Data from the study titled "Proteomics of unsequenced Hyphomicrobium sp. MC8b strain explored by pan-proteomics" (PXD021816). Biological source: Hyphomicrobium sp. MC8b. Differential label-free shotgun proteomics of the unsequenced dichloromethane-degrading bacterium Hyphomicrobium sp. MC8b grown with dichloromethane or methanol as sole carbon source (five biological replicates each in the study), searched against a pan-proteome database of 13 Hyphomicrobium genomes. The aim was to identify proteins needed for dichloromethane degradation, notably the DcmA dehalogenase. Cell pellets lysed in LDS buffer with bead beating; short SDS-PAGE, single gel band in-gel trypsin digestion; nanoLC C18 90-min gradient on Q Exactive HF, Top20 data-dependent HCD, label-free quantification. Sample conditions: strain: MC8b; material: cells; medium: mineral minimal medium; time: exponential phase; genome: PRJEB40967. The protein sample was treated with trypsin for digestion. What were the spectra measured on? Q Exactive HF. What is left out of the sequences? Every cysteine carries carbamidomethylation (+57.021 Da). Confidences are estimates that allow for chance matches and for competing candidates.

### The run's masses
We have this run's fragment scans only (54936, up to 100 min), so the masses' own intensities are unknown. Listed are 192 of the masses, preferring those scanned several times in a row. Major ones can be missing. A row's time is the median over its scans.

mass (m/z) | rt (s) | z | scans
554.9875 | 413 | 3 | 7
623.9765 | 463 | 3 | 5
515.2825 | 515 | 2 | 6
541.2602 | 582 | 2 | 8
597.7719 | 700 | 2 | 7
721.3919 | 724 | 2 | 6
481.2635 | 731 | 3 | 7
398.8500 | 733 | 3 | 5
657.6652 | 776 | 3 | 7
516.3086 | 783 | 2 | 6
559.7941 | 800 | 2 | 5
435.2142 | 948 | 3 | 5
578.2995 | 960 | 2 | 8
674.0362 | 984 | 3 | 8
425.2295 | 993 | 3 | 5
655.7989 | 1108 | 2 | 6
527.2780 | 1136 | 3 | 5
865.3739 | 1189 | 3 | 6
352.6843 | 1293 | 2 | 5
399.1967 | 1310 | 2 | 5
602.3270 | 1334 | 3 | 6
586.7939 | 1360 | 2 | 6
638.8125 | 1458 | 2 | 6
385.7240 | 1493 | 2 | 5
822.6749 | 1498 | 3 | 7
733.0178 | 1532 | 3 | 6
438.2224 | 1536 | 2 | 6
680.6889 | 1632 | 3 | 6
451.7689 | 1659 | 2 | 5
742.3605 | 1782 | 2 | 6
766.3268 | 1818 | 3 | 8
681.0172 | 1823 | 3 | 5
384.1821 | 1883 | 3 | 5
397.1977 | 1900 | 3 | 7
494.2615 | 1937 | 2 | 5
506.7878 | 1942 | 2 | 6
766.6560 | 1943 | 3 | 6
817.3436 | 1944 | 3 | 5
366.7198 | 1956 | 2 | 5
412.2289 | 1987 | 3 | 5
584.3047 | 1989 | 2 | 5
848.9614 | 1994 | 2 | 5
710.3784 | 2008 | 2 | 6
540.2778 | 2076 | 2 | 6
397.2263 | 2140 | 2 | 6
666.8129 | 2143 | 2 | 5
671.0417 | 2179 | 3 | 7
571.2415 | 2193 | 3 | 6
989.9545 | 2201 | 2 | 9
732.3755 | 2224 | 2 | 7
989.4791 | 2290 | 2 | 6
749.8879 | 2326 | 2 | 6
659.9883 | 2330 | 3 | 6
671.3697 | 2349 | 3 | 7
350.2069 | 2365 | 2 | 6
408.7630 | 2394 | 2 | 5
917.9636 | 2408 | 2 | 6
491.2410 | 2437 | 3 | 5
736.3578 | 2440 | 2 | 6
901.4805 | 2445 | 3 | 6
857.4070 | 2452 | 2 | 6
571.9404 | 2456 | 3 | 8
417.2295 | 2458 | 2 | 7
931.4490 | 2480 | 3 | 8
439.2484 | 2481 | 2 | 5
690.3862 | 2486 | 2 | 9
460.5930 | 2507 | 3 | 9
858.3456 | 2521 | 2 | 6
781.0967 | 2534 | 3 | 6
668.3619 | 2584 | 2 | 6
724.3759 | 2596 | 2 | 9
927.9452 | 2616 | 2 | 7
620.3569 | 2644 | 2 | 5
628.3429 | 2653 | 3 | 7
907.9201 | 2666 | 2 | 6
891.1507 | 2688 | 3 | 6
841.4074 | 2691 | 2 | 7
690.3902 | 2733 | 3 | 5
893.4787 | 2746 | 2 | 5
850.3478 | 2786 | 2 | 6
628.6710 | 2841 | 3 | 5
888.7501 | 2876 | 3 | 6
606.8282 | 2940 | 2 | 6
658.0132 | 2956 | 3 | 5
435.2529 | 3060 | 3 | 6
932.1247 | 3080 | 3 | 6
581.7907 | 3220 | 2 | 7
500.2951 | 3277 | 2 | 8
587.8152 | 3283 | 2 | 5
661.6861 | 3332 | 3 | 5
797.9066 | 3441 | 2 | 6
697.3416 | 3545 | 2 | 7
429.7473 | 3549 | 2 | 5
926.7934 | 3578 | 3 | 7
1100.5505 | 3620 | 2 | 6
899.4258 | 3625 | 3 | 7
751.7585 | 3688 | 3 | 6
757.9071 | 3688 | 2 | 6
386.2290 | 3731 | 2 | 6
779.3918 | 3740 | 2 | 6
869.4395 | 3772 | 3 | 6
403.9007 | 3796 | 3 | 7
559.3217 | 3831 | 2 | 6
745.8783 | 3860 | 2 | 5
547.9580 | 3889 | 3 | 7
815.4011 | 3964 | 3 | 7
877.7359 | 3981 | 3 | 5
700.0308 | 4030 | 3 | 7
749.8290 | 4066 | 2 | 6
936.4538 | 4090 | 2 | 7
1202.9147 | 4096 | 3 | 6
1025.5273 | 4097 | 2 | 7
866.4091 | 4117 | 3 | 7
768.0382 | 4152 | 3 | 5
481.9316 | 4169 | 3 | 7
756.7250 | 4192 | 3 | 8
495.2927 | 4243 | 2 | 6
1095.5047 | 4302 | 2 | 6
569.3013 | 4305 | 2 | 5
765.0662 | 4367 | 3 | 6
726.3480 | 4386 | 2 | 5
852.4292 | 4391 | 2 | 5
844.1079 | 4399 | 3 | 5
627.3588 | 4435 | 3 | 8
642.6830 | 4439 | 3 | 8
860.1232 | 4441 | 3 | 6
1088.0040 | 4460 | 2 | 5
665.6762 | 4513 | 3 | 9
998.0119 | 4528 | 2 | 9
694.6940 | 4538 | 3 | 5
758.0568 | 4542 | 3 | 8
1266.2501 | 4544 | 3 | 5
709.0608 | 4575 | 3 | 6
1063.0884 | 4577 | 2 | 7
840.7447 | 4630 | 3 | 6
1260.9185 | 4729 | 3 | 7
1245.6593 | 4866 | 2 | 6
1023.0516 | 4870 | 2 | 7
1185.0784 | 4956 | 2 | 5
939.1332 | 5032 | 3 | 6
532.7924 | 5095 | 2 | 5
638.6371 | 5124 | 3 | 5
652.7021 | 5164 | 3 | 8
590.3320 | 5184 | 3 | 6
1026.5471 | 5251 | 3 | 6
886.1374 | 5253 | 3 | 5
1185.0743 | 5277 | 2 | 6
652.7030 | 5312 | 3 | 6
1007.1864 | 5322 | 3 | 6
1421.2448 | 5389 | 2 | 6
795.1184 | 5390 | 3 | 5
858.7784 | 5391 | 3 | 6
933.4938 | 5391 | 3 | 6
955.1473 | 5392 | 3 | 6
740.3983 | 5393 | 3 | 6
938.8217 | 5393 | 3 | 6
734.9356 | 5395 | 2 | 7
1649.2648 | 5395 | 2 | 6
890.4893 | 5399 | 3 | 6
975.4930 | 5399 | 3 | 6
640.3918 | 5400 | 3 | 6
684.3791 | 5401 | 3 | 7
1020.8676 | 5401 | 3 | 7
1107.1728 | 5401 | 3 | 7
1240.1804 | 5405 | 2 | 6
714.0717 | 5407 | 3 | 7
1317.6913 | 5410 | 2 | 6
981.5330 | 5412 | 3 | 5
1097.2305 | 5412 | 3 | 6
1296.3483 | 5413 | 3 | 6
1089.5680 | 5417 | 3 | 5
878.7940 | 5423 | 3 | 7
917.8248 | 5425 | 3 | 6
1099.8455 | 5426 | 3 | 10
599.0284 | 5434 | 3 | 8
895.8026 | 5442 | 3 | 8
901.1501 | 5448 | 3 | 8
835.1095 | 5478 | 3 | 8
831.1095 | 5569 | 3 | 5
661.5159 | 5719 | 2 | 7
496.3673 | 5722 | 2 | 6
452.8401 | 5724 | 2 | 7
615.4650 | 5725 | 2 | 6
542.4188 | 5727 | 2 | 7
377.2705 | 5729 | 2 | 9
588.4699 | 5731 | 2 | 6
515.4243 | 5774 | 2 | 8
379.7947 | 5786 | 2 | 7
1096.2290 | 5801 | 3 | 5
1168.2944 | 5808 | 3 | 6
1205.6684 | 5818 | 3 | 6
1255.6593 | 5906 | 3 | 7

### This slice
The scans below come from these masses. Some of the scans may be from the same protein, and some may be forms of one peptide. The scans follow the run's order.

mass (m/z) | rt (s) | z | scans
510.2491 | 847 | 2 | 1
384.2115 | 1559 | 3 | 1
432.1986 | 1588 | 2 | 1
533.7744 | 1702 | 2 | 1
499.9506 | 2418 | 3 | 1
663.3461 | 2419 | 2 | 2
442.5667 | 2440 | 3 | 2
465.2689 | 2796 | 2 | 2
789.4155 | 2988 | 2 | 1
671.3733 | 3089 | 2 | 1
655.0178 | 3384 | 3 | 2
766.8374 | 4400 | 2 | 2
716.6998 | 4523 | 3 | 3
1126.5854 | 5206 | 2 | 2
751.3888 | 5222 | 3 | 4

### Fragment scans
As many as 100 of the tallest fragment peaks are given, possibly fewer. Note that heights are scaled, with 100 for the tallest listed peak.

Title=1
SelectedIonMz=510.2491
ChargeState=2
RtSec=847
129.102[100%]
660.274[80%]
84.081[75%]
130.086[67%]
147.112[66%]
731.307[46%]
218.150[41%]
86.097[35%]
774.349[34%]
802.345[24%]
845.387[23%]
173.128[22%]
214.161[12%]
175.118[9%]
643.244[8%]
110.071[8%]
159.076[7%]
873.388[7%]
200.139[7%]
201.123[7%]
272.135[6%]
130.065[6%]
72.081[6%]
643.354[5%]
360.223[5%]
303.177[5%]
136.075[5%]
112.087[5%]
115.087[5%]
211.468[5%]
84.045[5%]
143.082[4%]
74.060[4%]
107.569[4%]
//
Fragment annotation:
147.112 → y1 +K
218.150 → y2 +A
360.223 → y4 +AA
272.135 → b2 +RD
660.274 → b5 +WSD
731.307 → b6 +A
802.345 → b7 +A
873.388 → b8 +A
129.102 → y1-H2O
130.086 → y1-NH3
200.139 → y2-H2O
201.123 → y2-NH3
643.244 → b5-NH3
774.349 → a7
845.387 → a8
115.087 → internal AA-CO
143.082 → internal AA
84.081 → immonium K-NH3
112.087 → immonium R-NH3
Candidates, best first:
1. RDWSDAAAK (very strong, 99%)
Source protein: Protein-export membrane protein SecF (secF, A0A1I7NEQ1, Hyphomicrobium facile)

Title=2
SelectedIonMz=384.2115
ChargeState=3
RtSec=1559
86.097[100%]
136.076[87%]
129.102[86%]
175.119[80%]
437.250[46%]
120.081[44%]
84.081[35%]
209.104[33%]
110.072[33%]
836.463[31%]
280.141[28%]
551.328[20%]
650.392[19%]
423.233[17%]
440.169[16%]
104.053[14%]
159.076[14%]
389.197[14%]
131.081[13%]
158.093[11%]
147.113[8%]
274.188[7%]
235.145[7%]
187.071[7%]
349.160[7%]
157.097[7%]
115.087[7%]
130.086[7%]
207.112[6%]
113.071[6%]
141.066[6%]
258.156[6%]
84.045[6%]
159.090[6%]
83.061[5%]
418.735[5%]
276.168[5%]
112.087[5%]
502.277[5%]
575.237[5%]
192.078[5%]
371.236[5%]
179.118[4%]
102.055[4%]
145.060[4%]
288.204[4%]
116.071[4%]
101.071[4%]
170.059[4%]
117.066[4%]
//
Fragment annotation:
175.119 → y1 +R
276.168 → y2 +T
423.233 → y3 +F
551.328 → y4 +K
650.392 → y5 +V
836.463 → y7 +GE
418.735 → y7^2+
159.076 → b2 +AS
158.093 → y1-NH3
258.156 → y2-H2O
141.066 → b2-H2O
131.081 → a2
84.045 → immonium E-H2O
84.081 → immonium K-NH3
102.055 → immonium E
112.087 → immonium R-NH3
120.081 → immonium F
Candidates, best first:
1. ASGVGEVKFTR (very strong, 99%)
Source protein: 3-hydroxyacyl-[acyl-carrier-protein] dehydratase FabA (HYPDE_41628, N0BAG7, Hyphomicrobium denitrificans)

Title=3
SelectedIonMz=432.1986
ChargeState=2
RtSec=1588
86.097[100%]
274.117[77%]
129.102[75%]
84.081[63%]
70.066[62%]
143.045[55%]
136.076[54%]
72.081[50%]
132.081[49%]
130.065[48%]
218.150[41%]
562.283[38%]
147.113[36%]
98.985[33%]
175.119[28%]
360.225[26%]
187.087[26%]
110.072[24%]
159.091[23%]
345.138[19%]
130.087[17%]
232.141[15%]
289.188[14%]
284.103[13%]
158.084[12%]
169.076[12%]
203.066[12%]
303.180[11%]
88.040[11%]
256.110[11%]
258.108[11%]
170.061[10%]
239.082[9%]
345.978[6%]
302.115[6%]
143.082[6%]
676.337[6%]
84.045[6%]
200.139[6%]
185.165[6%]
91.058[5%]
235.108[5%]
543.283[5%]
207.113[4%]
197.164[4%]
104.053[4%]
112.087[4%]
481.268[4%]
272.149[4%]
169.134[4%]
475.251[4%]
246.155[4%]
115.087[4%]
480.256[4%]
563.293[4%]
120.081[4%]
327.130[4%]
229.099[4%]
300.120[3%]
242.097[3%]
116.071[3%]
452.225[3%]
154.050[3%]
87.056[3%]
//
Against scan 1, this peptide measures about 156.10 Da lighter. Shared peaks include scan 1's y1, y2 and y4.
Fragment annotation:
147.113 → y1 +K
218.150 → y2 +A
289.188 → y3 +A
360.225 → y4 +A
475.251 → y5 +D
562.283 → y6 +S
302.115 → b2 +DW
129.102 → y1-H2O
130.087 → y1-NH3
200.139 → y2-H2O
284.103 → b2-H2O
88.040 → a1
274.117 → a2
258.108 → internal DAA
345.138 → internal SDAA
84.081 → immonium K-NH3
159.091 → immonium W
Candidates, best first:
1. DWSDAAAK (very strong, 99%)
Source protein: Protein-export membrane protein SecF (secF, A0A1I7NEQ1, Hyphomicrobium facile)

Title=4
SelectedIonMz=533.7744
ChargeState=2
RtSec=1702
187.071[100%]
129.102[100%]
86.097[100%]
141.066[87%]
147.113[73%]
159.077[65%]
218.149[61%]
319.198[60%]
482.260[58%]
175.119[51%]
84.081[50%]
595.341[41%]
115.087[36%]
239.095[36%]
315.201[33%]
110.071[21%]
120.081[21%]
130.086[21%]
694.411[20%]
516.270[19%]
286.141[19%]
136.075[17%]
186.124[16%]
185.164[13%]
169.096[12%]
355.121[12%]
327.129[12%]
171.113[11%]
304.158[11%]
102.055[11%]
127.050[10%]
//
Fragment annotation:
147.113 → y1 +K
218.149 → y2 +A
319.198 → y3 +T
482.260 → y4 +Y
595.341 → y5 +I
694.411 → y6 +V
187.071 → b2 +AD
129.102 → y1-H2O
130.086 → y1-NH3
355.121 → b4-H2O
159.077 → a2
286.141 → internal GEV
84.081 → immonium K-NH3
86.097 → immonium L/I
102.055 → immonium E
136.075 → immonium Y
Candidates, best first:
1. ADGEVIYTAK (very strong, 99%)
Source protein: 3-hydroxyacyl-[acyl-carrier-protein] dehydratase FabA (HYPDE_41628, N0BAG7, Hyphomicrobium denitrificans)

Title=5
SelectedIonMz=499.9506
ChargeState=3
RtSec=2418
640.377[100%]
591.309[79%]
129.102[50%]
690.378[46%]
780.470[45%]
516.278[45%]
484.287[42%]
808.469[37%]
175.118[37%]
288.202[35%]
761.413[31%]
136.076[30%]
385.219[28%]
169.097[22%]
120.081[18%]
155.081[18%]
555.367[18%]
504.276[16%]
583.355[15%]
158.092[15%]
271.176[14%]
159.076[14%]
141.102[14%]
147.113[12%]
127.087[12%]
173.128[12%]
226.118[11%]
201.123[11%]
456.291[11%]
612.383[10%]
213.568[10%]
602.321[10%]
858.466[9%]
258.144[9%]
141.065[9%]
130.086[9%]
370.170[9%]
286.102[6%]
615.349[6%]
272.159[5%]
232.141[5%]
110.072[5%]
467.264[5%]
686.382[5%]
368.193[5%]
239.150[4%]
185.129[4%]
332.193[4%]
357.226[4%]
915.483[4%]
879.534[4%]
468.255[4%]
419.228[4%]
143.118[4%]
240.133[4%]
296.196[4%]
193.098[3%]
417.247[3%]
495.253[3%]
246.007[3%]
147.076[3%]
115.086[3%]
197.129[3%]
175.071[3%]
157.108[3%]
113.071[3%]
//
Fragment annotation:
175.118 → y1 +R
288.202 → y2 +L
417.247 → y3 +E
504.276 → y4 +S
591.309 → y5 +S
690.378 → y6 +V
761.413 → y7 +A
858.466 → y8 +P
915.483 → y9 +G
385.219 → b3 +RVE
484.287 → b4 +V
583.355 → b5 +V
640.377 → b6 +G
808.469 → b8 +PA
157.108 → y1-H2O
158.092 → y1-NH3
271.176 → y2-NH3
239.150 → b2-NH3
120.081 → b2-NH3^2+
368.193 → b3-NH3
467.264 → b4-NH3
357.226 → a3
456.291 → a4
612.383 → a6
780.470 → a8
127.087 → internal GP-CO
141.102 → internal PA-CO
147.076 → internal SS-CO
155.081 → internal GP
169.097 → internal PA
175.071 → internal SS
226.118 → internal GPA
240.133 → internal AVS-H2O
258.144 → internal AVS
Candidates, best first:
1. RVEVVGPAVSSELR (very strong, 99%)
Source protein: Protein-export membrane protein SecF (secF, A0A1I7NEQ1, Hyphomicrobium facile)

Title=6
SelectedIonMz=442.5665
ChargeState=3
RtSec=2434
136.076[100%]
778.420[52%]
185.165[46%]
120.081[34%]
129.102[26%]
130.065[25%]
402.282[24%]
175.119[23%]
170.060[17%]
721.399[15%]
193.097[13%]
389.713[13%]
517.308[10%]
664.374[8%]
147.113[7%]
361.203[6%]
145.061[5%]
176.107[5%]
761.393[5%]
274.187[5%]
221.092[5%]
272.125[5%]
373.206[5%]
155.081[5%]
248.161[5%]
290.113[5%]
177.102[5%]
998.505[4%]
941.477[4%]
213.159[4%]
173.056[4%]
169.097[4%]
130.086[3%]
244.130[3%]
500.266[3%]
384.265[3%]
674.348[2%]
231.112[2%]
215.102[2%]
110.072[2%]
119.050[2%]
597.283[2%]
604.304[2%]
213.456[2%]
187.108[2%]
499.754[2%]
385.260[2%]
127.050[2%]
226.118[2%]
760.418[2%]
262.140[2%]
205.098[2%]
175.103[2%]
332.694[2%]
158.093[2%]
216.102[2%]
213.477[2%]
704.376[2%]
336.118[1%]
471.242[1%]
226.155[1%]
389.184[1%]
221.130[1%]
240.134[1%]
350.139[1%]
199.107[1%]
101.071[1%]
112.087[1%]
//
Fragment annotation:
175.119 → y1 +R
274.187 → y2 +V
402.282 → y3 +K
517.308 → y4 +D
664.374 → y5 +F
332.694 → y5^2+
721.399 → y6 +G
361.203 → y6^2+
778.420 → y7 +G
389.713 → y7^2+
941.477 → y8 +Y
471.242 → y8^2+
998.505 → y9 +G
499.754 → y9^2+
213.159 → b2 +LV
158.093 → y1-NH3
704.376 → y6-NH3
761.393 → y7-NH3
185.165 → a2
145.061 → internal DG-CO
173.056 → internal DG
177.102 → internal GF-CO
187.108 → internal VD-CO
193.097 → internal GY-CO
205.098 → internal GF
215.102 → internal VD
221.092 → internal GY
244.130 → internal DK
272.125 → internal VDG
336.118 → internal DGY
112.087 → immonium R-NH3
120.081 → immonium F
136.076 → immonium Y
Candidates, best first:
1. LVDGYGGFDKVR (very strong, 99%)

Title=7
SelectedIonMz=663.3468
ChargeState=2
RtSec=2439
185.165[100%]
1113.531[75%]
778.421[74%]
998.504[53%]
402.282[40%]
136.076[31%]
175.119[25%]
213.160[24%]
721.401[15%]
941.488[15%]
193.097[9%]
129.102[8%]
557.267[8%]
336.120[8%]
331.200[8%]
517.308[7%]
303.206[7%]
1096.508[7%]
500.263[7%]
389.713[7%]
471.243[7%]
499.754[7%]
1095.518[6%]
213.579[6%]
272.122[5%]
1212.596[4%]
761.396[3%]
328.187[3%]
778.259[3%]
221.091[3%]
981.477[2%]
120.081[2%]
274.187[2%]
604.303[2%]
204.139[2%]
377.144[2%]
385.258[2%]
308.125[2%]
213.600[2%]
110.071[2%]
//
Same neutral mass as scan 6, at another charge and at about the same time. Recurring here: that scan's y4, y6, y7, y7^2+, y8, y8^2+, y9 and y9^2+.
Fragment annotation:
175.119 → y1 +R
274.187 → y2 +V
402.282 → y3 +K
517.308 → y4 +D
721.401 → y6 +GF
778.421 → y7 +G
389.713 → y7^2+
941.488 → y8 +Y
471.243 → y8^2+
998.504 → y9 +G
499.754 → y9^2+
1113.531 → y10 +D
557.267 → y10^2+
1212.596 → y11 +V
213.160 → b2 +LV
328.187 → b3 +D
385.258 → y3-NH3
761.396 → y7-NH3
981.477 → y9-NH3
1095.518 → y10-H2O
1096.508 → y10-NH3
185.165 → a2
193.097 → internal GY-CO
221.091 → internal GY
272.122 → internal VDG
336.120 → internal DGY
377.144 → internal GGFD
120.081 → immonium F
136.076 → immonium Y
Candidates, best first:
1. LVDGYGGFDKVR (very strong, 99%)

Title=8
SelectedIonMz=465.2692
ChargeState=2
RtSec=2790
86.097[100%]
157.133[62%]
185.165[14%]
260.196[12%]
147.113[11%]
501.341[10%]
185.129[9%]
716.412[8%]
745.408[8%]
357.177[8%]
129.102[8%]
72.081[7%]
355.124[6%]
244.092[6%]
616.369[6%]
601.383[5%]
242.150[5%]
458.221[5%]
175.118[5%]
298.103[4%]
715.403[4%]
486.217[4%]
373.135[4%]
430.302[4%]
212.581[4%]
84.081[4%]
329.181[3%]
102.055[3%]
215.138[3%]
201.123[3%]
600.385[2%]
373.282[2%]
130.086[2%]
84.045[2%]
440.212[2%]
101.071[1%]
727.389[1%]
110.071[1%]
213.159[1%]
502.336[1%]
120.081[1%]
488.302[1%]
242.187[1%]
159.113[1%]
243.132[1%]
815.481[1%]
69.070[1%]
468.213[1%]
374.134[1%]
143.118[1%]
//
Fragment annotation:
147.113 → y1 +K
260.196 → y2 +L
373.282 → y3 +I
430.302 → y4 +G
616.369 → y6 +AD
745.408 → y7 +E
185.129 → b2 +LA
129.102 → y1-H2O
130.086 → y1-NH3
242.187 → y2-H2O
157.133 → a2
244.092 → internal ADG
357.177 → internal ADGI
373.135 → internal EADG
84.045 → immonium E-H2O
84.081 → immonium K-NH3
86.097 → immonium L/I
102.055 → immonium E
Candidates, best first:
1. LAEADGILK (strong, 90%)
Source protein: 3-hydroxyacyl-[acyl-carrier-protein] dehydratase FabA (HYPDE_41628, N0BAG7, Hyphomicrobium denitrificans)

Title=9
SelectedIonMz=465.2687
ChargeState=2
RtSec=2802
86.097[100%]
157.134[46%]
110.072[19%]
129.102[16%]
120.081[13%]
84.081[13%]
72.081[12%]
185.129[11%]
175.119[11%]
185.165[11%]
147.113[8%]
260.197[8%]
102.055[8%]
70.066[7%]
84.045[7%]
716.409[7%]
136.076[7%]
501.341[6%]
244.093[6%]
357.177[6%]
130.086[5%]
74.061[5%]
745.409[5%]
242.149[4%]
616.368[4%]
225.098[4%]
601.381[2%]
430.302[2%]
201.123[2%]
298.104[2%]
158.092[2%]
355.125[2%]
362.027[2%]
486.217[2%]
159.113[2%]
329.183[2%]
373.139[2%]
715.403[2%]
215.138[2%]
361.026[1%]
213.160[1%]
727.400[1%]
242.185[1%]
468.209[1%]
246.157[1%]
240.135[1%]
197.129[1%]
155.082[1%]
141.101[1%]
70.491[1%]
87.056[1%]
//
Same precursor as scan 8 and at about the same time. The peaks in common include that scan's b2, y1, y2, y4, y6 and y7.
Fragment annotation:
147.113 → y1 +K
260.197 → y2 +L
430.302 → y4 +GI
616.368 → y6 +AD
745.409 → y7 +E
185.129 → b2 +LA
129.102 → y1-H2O
130.086 → y1-NH3
242.185 → y2-H2O
727.400 → y7-H2O
157.134 → a2
244.093 → internal ADG
357.177 → internal ADGI
373.139 → internal EADG
84.045 → immonium E-H2O
84.081 → immonium K-NH3
86.097 → immonium L/I
102.055 → immonium E
Candidates, best first:
1. LAEADGILK (moderate, 80%)
2. something else (very weak, 20%)
Source protein: 3-hydroxyacyl-[acyl-carrier-protein] dehydratase FabA (HYPDE_41628, N0BAG7, Hyphomicrobium denitrificans), if the peptide is right

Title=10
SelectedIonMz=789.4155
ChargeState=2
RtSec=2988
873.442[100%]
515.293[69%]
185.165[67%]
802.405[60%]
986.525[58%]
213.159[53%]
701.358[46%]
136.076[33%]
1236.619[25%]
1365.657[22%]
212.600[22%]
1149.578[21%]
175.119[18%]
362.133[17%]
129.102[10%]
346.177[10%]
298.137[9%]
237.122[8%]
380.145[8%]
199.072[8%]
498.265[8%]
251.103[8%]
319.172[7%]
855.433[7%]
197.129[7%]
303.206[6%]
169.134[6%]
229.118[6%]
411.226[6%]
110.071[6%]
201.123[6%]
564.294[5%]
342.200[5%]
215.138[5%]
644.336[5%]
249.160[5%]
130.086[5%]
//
Fragment annotation:
175.119 → y1 +R
319.172 → y3 +GS
515.293 → y5 +PV
644.336 → y6 +E
701.358 → y7 +G
802.405 → y8 +T
873.442 → y9 +A
986.525 → y10 +L
1149.578 → y11 +Y
1236.619 → y12 +S
1365.657 → y13 +E
213.159 → b2 +IV
342.200 → b3 +E
498.265 → y5-NH3
855.433 → y9-H2O
411.226 → b4-H2O
185.165 → a2
169.134 → internal PV-CO
197.129 → internal PV
201.123 → internal VE-CO
229.118 → internal VE
251.103 → internal SY
362.133 → internal ESY-H2O
380.145 → internal ESY
136.076 → immonium Y
Candidates, best first:
1. IVESYLATGEPVGSR (very strong, 99%)
Source protein: Heat-inducible transcription repressor HrcA (hrcA, A0A1I7NTB7, Hyphomicrobium facile)

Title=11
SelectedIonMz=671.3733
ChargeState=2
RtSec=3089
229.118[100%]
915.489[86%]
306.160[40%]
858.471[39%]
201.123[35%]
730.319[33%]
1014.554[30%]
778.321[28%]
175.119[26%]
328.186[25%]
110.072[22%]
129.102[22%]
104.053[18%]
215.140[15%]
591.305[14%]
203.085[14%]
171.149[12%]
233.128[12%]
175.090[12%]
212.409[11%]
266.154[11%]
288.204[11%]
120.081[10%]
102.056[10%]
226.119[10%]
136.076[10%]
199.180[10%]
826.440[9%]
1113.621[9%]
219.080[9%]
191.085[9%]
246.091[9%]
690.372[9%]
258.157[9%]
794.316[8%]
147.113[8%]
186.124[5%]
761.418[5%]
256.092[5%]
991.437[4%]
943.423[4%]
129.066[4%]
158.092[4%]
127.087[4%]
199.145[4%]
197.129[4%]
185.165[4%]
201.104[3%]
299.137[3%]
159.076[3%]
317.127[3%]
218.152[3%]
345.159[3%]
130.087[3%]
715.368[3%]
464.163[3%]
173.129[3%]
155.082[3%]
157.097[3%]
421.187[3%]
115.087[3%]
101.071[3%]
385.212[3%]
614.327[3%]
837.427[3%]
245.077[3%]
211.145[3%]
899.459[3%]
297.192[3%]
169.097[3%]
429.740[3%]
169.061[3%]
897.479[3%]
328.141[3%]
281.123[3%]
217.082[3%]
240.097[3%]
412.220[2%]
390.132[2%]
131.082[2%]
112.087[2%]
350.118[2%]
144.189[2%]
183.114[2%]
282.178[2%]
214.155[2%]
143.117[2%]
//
Relative to scan 5, the neutral mass is about 156.10 Da lighter. The peaks in common include that scan's y1, y2, y5, y6, y7, y8 and y9. Shifted by that mass: that scan's b3 to 229.118 (b2 here), b4 to 328.186 (b3 here).
Fragment annotation:
175.119 → y1 +R
288.204 → y2 +L
591.305 → y5 +SSE
690.372 → y6 +V
761.418 → y7 +A
858.471 → y8 +P
429.740 → y8^2+
915.489 → y9 +G
1014.554 → y10 +V
1113.621 → y11 +V
229.118 → b2 +VE
328.186 → b3 +V
158.092 → y1-NH3
897.479 → y9-H2O
201.123 → a2
127.087 → internal GP-CO
129.102 → internal VG-CO
155.082 → internal GP
157.097 → internal VG
169.097 → internal PA
171.149 → internal VV-CO
199.145 → internal VV
217.082 → internal SE
226.119 → internal GPA
102.056 → immonium E
112.087 → immonium R-NH3
Candidates, best first:
1. VEVVGPAVSSELR (very strong, 99%)
Source protein: Protein-export membrane protein SecF (secF, A0A1I7NEQ1, Hyphomicrobium facile)

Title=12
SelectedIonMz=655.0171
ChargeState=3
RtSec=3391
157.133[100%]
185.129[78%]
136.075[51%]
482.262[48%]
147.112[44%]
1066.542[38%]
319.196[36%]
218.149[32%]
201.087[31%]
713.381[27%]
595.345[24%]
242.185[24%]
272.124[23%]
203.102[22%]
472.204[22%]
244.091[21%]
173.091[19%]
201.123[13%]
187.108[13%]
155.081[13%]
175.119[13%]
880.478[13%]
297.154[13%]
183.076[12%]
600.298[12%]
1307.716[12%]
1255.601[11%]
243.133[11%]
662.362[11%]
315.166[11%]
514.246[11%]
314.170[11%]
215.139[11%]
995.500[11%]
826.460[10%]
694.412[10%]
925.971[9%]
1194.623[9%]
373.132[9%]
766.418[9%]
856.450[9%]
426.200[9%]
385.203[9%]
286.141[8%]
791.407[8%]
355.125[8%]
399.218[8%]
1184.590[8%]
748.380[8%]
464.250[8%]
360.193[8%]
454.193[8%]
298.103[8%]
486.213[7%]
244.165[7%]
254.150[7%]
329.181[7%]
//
Against scan 4, this peptide measures about 896.50 Da heavier. Recurring here: scan 4's y1, y2, y3, y4, y5 and y6.
Fragment annotation:
147.112 → y1 +K
218.149 → y2 +A
319.196 → y3 +T
482.262 → y4 +Y
595.345 → y5 +I
694.412 → y6 +V
880.478 → y8 +GE
995.500 → y9 +D
1066.542 → y10 +A
1194.623 → y11 +K
1307.716 → y12 +L
185.129 → b2 +LA
314.170 → b3 +E
385.203 → b4 +A
201.123 → y2-NH3
464.250 → y4-H2O
157.133 → a2
155.081 → internal TA-H2O
173.091 → internal TA
183.076 → internal AE-H2O
201.087 → internal AE
242.185 → internal LK
244.091 → internal ADG
272.124 → internal AEA
286.141 → internal GEV
315.166 → internal KAD
373.132 → internal EADG
136.075 → immonium Y
Candidates, best first:
1. LAEADGVLKADGEVIYTAK (very strong, 99%)
Source protein: a variant or close relative of 3-hydroxyacyl-[acyl-carrier-protein] dehydratase FabA (HYPDE_41628, N0BAG7, Hyphomicrobium denitrificans)

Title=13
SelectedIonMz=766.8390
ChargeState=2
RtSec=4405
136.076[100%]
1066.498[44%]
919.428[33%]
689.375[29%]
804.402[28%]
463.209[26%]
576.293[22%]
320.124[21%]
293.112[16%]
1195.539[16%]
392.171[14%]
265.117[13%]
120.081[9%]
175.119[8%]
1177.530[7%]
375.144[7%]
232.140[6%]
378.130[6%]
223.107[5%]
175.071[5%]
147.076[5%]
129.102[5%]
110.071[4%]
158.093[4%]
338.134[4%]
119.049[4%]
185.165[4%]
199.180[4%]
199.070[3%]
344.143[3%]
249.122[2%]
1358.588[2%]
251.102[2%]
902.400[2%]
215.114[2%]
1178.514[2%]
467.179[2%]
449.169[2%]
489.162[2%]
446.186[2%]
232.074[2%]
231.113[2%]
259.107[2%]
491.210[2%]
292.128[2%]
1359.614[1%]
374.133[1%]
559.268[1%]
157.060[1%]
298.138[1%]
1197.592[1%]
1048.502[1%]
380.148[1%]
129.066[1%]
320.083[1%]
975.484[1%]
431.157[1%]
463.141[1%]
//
Fragment annotation:
175.119 → y1 +R
232.140 → y2 +G
392.171 → y3 +C
463.209 → y4 +A
576.293 → y5 +L
689.375 → y6 +L
804.402 → y7 +D
919.428 → y8 +D
1066.498 → y9 +F
1195.539 → y10 +E
175.071 → b2 +SS
338.134 → b3 +Y
467.179 → b4 +E
158.093 → y1-NH3
215.114 → y2-NH3
375.144 → y3-NH3
446.186 → y4-NH3
559.268 → y5-NH3
902.400 → y8-NH3
1177.530 → y10-H2O
1178.514 → y10-NH3
157.060 → b2-H2O
320.124 → b3-H2O
449.169 → b4-H2O
147.076 → a2
223.107 → internal SY-CO
232.074 → internal AC
251.102 → internal SY
265.117 → internal YE-CO
293.112 → internal YE
344.143 → internal DDL
378.130 → internal FDD
380.148 → internal SYE
491.210 → internal FDDL
120.081 → immonium F
136.076 → immonium Y
Candidates, best first:
1. SSYEFDDLLACGR (very strong, 99%)
Source protein: 3-hydroxyacyl-[acyl-carrier-protein] dehydratase FabA (HYPDE_41628, N0BAG7, Hyphomicrobium denitrificans)

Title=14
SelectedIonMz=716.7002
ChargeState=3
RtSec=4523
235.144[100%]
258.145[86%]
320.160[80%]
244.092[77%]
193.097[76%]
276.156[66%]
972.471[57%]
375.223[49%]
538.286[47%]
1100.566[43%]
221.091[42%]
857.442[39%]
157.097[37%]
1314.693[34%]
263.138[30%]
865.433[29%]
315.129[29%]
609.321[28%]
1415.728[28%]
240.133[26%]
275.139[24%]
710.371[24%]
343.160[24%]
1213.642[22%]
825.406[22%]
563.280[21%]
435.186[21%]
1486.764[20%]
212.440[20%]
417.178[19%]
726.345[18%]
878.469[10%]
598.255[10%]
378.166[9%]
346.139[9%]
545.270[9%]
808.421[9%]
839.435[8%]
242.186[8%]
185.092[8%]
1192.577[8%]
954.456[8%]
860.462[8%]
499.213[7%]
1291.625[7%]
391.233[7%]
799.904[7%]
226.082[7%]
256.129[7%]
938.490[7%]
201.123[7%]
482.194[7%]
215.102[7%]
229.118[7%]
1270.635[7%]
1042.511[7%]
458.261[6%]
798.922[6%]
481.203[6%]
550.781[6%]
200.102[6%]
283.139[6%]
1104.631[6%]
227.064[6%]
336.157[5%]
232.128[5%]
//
Fragment annotation:
276.156 → y2 +EK
375.223 → y3 +V
538.286 → y4 +Y
609.321 → y5 +A
710.371 → y6 +T
857.442 → y7 +F
972.471 → y8 +D
1100.566 → y9 +K
550.781 → y9^2+
1213.642 → y10 +L
1314.693 → y11 +T
1415.728 → y12 +T
1486.764 → y13 +A
865.433 → y15^2+ +DQ
157.097 → b2 +VG
320.160 → b3 +Y
258.145 → y2-H2O
839.435 → y7-H2O
954.456 → y8-H2O
798.922 → y14-H2O^2+
193.097 → internal GY-CO
200.102 → internal QA
201.123 → internal VE-CO
215.102 → internal VD
221.091 → internal GY
229.118 → internal VE
235.144 → internal YV-CO
242.186 → internal LK
244.092 → internal DQ
263.138 → internal YV
315.129 → internal DQA
336.157 → internal TAY
343.160 → internal VDQ
378.166 → internal YVD
435.186 → internal GYVD
458.261 → internal TLKD
Candidates, best first:
1. VGYVDQATTLKDFTAYVEK (very strong, 99%)

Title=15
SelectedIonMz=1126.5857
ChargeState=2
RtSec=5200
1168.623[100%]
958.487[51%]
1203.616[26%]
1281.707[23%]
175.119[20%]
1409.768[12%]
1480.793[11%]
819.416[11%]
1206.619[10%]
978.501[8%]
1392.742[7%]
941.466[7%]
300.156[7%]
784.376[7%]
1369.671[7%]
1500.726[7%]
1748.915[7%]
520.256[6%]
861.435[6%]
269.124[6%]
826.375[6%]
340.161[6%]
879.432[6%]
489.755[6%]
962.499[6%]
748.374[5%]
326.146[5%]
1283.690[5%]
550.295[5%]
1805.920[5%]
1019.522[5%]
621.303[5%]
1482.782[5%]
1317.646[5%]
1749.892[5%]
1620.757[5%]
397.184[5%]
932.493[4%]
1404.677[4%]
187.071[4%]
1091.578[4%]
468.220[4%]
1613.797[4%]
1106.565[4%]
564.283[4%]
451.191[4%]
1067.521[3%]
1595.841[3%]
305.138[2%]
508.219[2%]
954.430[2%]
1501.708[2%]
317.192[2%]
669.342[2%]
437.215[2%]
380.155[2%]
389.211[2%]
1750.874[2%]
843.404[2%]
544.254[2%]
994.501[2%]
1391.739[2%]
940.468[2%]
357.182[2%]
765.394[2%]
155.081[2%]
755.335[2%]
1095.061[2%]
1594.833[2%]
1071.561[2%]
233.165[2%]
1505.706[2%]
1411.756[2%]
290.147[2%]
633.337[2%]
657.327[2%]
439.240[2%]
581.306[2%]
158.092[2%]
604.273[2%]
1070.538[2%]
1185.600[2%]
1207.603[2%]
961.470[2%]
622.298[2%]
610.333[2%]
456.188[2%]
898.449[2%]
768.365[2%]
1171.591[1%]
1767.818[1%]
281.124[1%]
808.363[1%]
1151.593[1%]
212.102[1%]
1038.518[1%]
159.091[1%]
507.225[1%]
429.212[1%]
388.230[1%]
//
Fragment annotation:
175.119 → y1 +R
290.147 → y2 +D
389.211 → y3 +V
520.256 → y4 +M
633.337 → y5 +L
861.435 → y7 +PM
958.487 → y8 +P
1071.561 → y9 +L
1168.623 → y10 +P
1281.707 → y11 +L
1409.768 → y12 +Q
1480.793 → y13 +A
1594.833 → y14 +N
1748.915 → y16 +PG
1805.920 → y17 +G
187.071 → b2 +GE
300.156 → b3 +L
843.404 → b9
1391.739 → b14
158.092 → y1-NH3
940.468 → y8-H2O
941.466 → y8-NH3
1151.593 → y10-NH3
1392.742 → y12-NH3
429.212 → b4-H2O
755.335 → b8-NH3
826.375 → b9-NH3
954.430 → b10-NH3
1067.521 → b11-NH3
155.081 → internal GP
212.102 → internal GPG
269.124 → internal PGN
326.146 → internal GPGN
340.161 → internal PGNA
439.240 → internal LPPM
468.220 → internal PGNAQ
581.306 → internal PGNAQL
669.342 → internal PPMLMV
1595.841 → y14 iso1
Candidates, best first:
1. GELFGPGNAQLPLPPMLMVDR (very strong, 99%)
Source protein: 3-hydroxyacyl-[acyl-carrier-protein] dehydratase FabA (HYPDE_41628, N0BAG7, Hyphomicrobium denitrificans)

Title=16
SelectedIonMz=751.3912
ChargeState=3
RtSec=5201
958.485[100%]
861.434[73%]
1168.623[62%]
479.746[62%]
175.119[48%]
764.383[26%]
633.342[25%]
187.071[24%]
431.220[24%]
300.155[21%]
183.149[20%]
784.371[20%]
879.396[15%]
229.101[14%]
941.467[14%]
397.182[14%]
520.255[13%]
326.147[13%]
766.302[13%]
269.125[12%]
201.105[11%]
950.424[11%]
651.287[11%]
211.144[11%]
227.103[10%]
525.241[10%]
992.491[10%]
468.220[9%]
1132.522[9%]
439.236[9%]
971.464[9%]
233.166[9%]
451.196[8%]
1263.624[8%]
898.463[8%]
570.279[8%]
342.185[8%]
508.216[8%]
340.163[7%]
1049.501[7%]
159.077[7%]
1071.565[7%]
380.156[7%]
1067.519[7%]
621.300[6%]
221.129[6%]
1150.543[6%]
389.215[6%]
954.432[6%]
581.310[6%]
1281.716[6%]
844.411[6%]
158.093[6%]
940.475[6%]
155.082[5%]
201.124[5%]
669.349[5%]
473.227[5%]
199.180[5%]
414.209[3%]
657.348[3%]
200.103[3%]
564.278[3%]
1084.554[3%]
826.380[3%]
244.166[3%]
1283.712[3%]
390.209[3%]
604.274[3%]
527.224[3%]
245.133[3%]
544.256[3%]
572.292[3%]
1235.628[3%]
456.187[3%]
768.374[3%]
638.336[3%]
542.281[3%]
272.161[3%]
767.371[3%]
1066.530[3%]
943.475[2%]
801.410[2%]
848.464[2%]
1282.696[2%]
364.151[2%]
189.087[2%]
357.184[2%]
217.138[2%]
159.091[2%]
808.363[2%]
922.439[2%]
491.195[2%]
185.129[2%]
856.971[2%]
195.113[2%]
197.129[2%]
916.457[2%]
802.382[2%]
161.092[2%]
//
The same neutral mass as scan 15, at another charge and at about the same time. The peaks in common include scan 15's y3, y4, y5, y7, y8, y9, y10 and y11.
Fragment annotation:
175.119 → y1 +R
389.215 → y3 +VD
195.113 → y3^2+
520.255 → y4 +M
633.342 → y5 +L
764.383 → y6 +M
861.434 → y7 +P
431.220 → y7^2+
958.485 → y8 +P
479.746 → y8^2+
1071.565 → y9 +L
1168.623 → y10 +P
1281.716 → y11 +L
187.071 → b2 +GE
300.155 → b3 +L
971.464 → b10
158.093 → y1-NH3
844.411 → y7-NH3
940.475 → y8-H2O
941.467 → y8-NH3
826.380 → b9-NH3
954.432 → b10-NH3
1066.530 → b11-H2O
1067.519 → b11-NH3
159.077 → a2
272.161 → a3
155.082 → internal GP
183.149 → internal LP-CO
200.103 → internal AQ
201.105 → internal PM-CO
211.144 → internal LP
217.138 → internal ML-CO
229.101 → internal PM
245.133 → internal ML
269.125 → internal PGN
326.147 → internal GPGN
340.163 → internal PGNA
342.185 → internal PML
439.236 → internal LPPM
468.220 → internal PGNAQ
473.227 → internal PMLM
570.279 → internal PPMLM
572.292 → internal PMLMV
669.349 → internal PPMLMV
Candidates, best first:
1. GELFGPGNAQLPLPPMLMVDR (very strong, 99%)
Source protein: 3-hydroxyacyl-[acyl-carrier-protein] dehydratase FabA (HYPDE_41628, N0BAG7, Hyphomicrobium denitrificans)
Another precursor seems to contribute: DTDFRDTVVTLLLDNSGSMR [z=3] - y6 651.287, y8 879.396, b8 950.424, b10 1150.543, b11 1263.624

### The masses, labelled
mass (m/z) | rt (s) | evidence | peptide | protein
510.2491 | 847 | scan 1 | RDWSDAAAK | secF
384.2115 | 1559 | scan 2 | ASGVGEVKFTR | 3-hydroxyacyl-[acyl-carrier-protein] dehydratase FabA (N0BAG7)
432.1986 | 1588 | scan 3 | DWSDAAAK | secF
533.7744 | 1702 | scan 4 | ADGEVIYTAK | 3-hydroxyacyl-[acyl-carrier-protein] dehydratase FabA (N0BAG7)
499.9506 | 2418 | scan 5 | RVEVVGPAVSSELR | secF
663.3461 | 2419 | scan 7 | LVDGYGGFDKVR | -
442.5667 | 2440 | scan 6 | LVDGYGGFDKVR | -
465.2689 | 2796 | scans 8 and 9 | LAEADGILK | 3-hydroxyacyl-[acyl-carrier-protein] dehydratase FabA (N0BAG7)
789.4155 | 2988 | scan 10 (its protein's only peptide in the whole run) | IVESYLATGEPVGSR | hrcA (rests on one peptide)
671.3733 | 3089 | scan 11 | VEVVGPAVSSELR | secF
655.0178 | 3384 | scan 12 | LAEADGVLKADGEVIYTAK | a variant or close relative of 3-hydroxyacyl-[acyl-carrier-protein] dehydratase FabA (N0BAG7)
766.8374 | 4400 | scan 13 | SSYEFDDLLACGR | 3-hydroxyacyl-[acyl-carrier-protein] dehydratase FabA (N0BAG7)
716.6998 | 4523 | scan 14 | VGYVDQATTLKDFTAYVEK | -
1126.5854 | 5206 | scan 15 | GELFGPGNAQLPLPPMLMVDR | 3-hydroxyacyl-[acyl-carrier-protein] dehydratase FabA (N0BAG7)
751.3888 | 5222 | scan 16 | GELFGPGNAQLPLPPMLMVDR | 3-hydroxyacyl-[acyl-carrier-protein] dehydratase FabA (N0BAG7)

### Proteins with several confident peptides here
- Scans 1, 3, 5 and 11: 4 peptides of Protein-export membrane protein SecF (secF, A0A1I7NEQ1, Hyphomicrobium facile). These scans cover residues 130-143 and 303-311 of its 323 residues.
- Scans 2, 4, 8, 12, 13, 15 and 16: 6 peptides of 3-hydroxyacyl-[acyl-carrier-protein] dehydratase FabA (HYPDE_41628, N0BAG7, Hyphomicrobium denitrificans) or of its close relatives. Scan 9 may belong here too.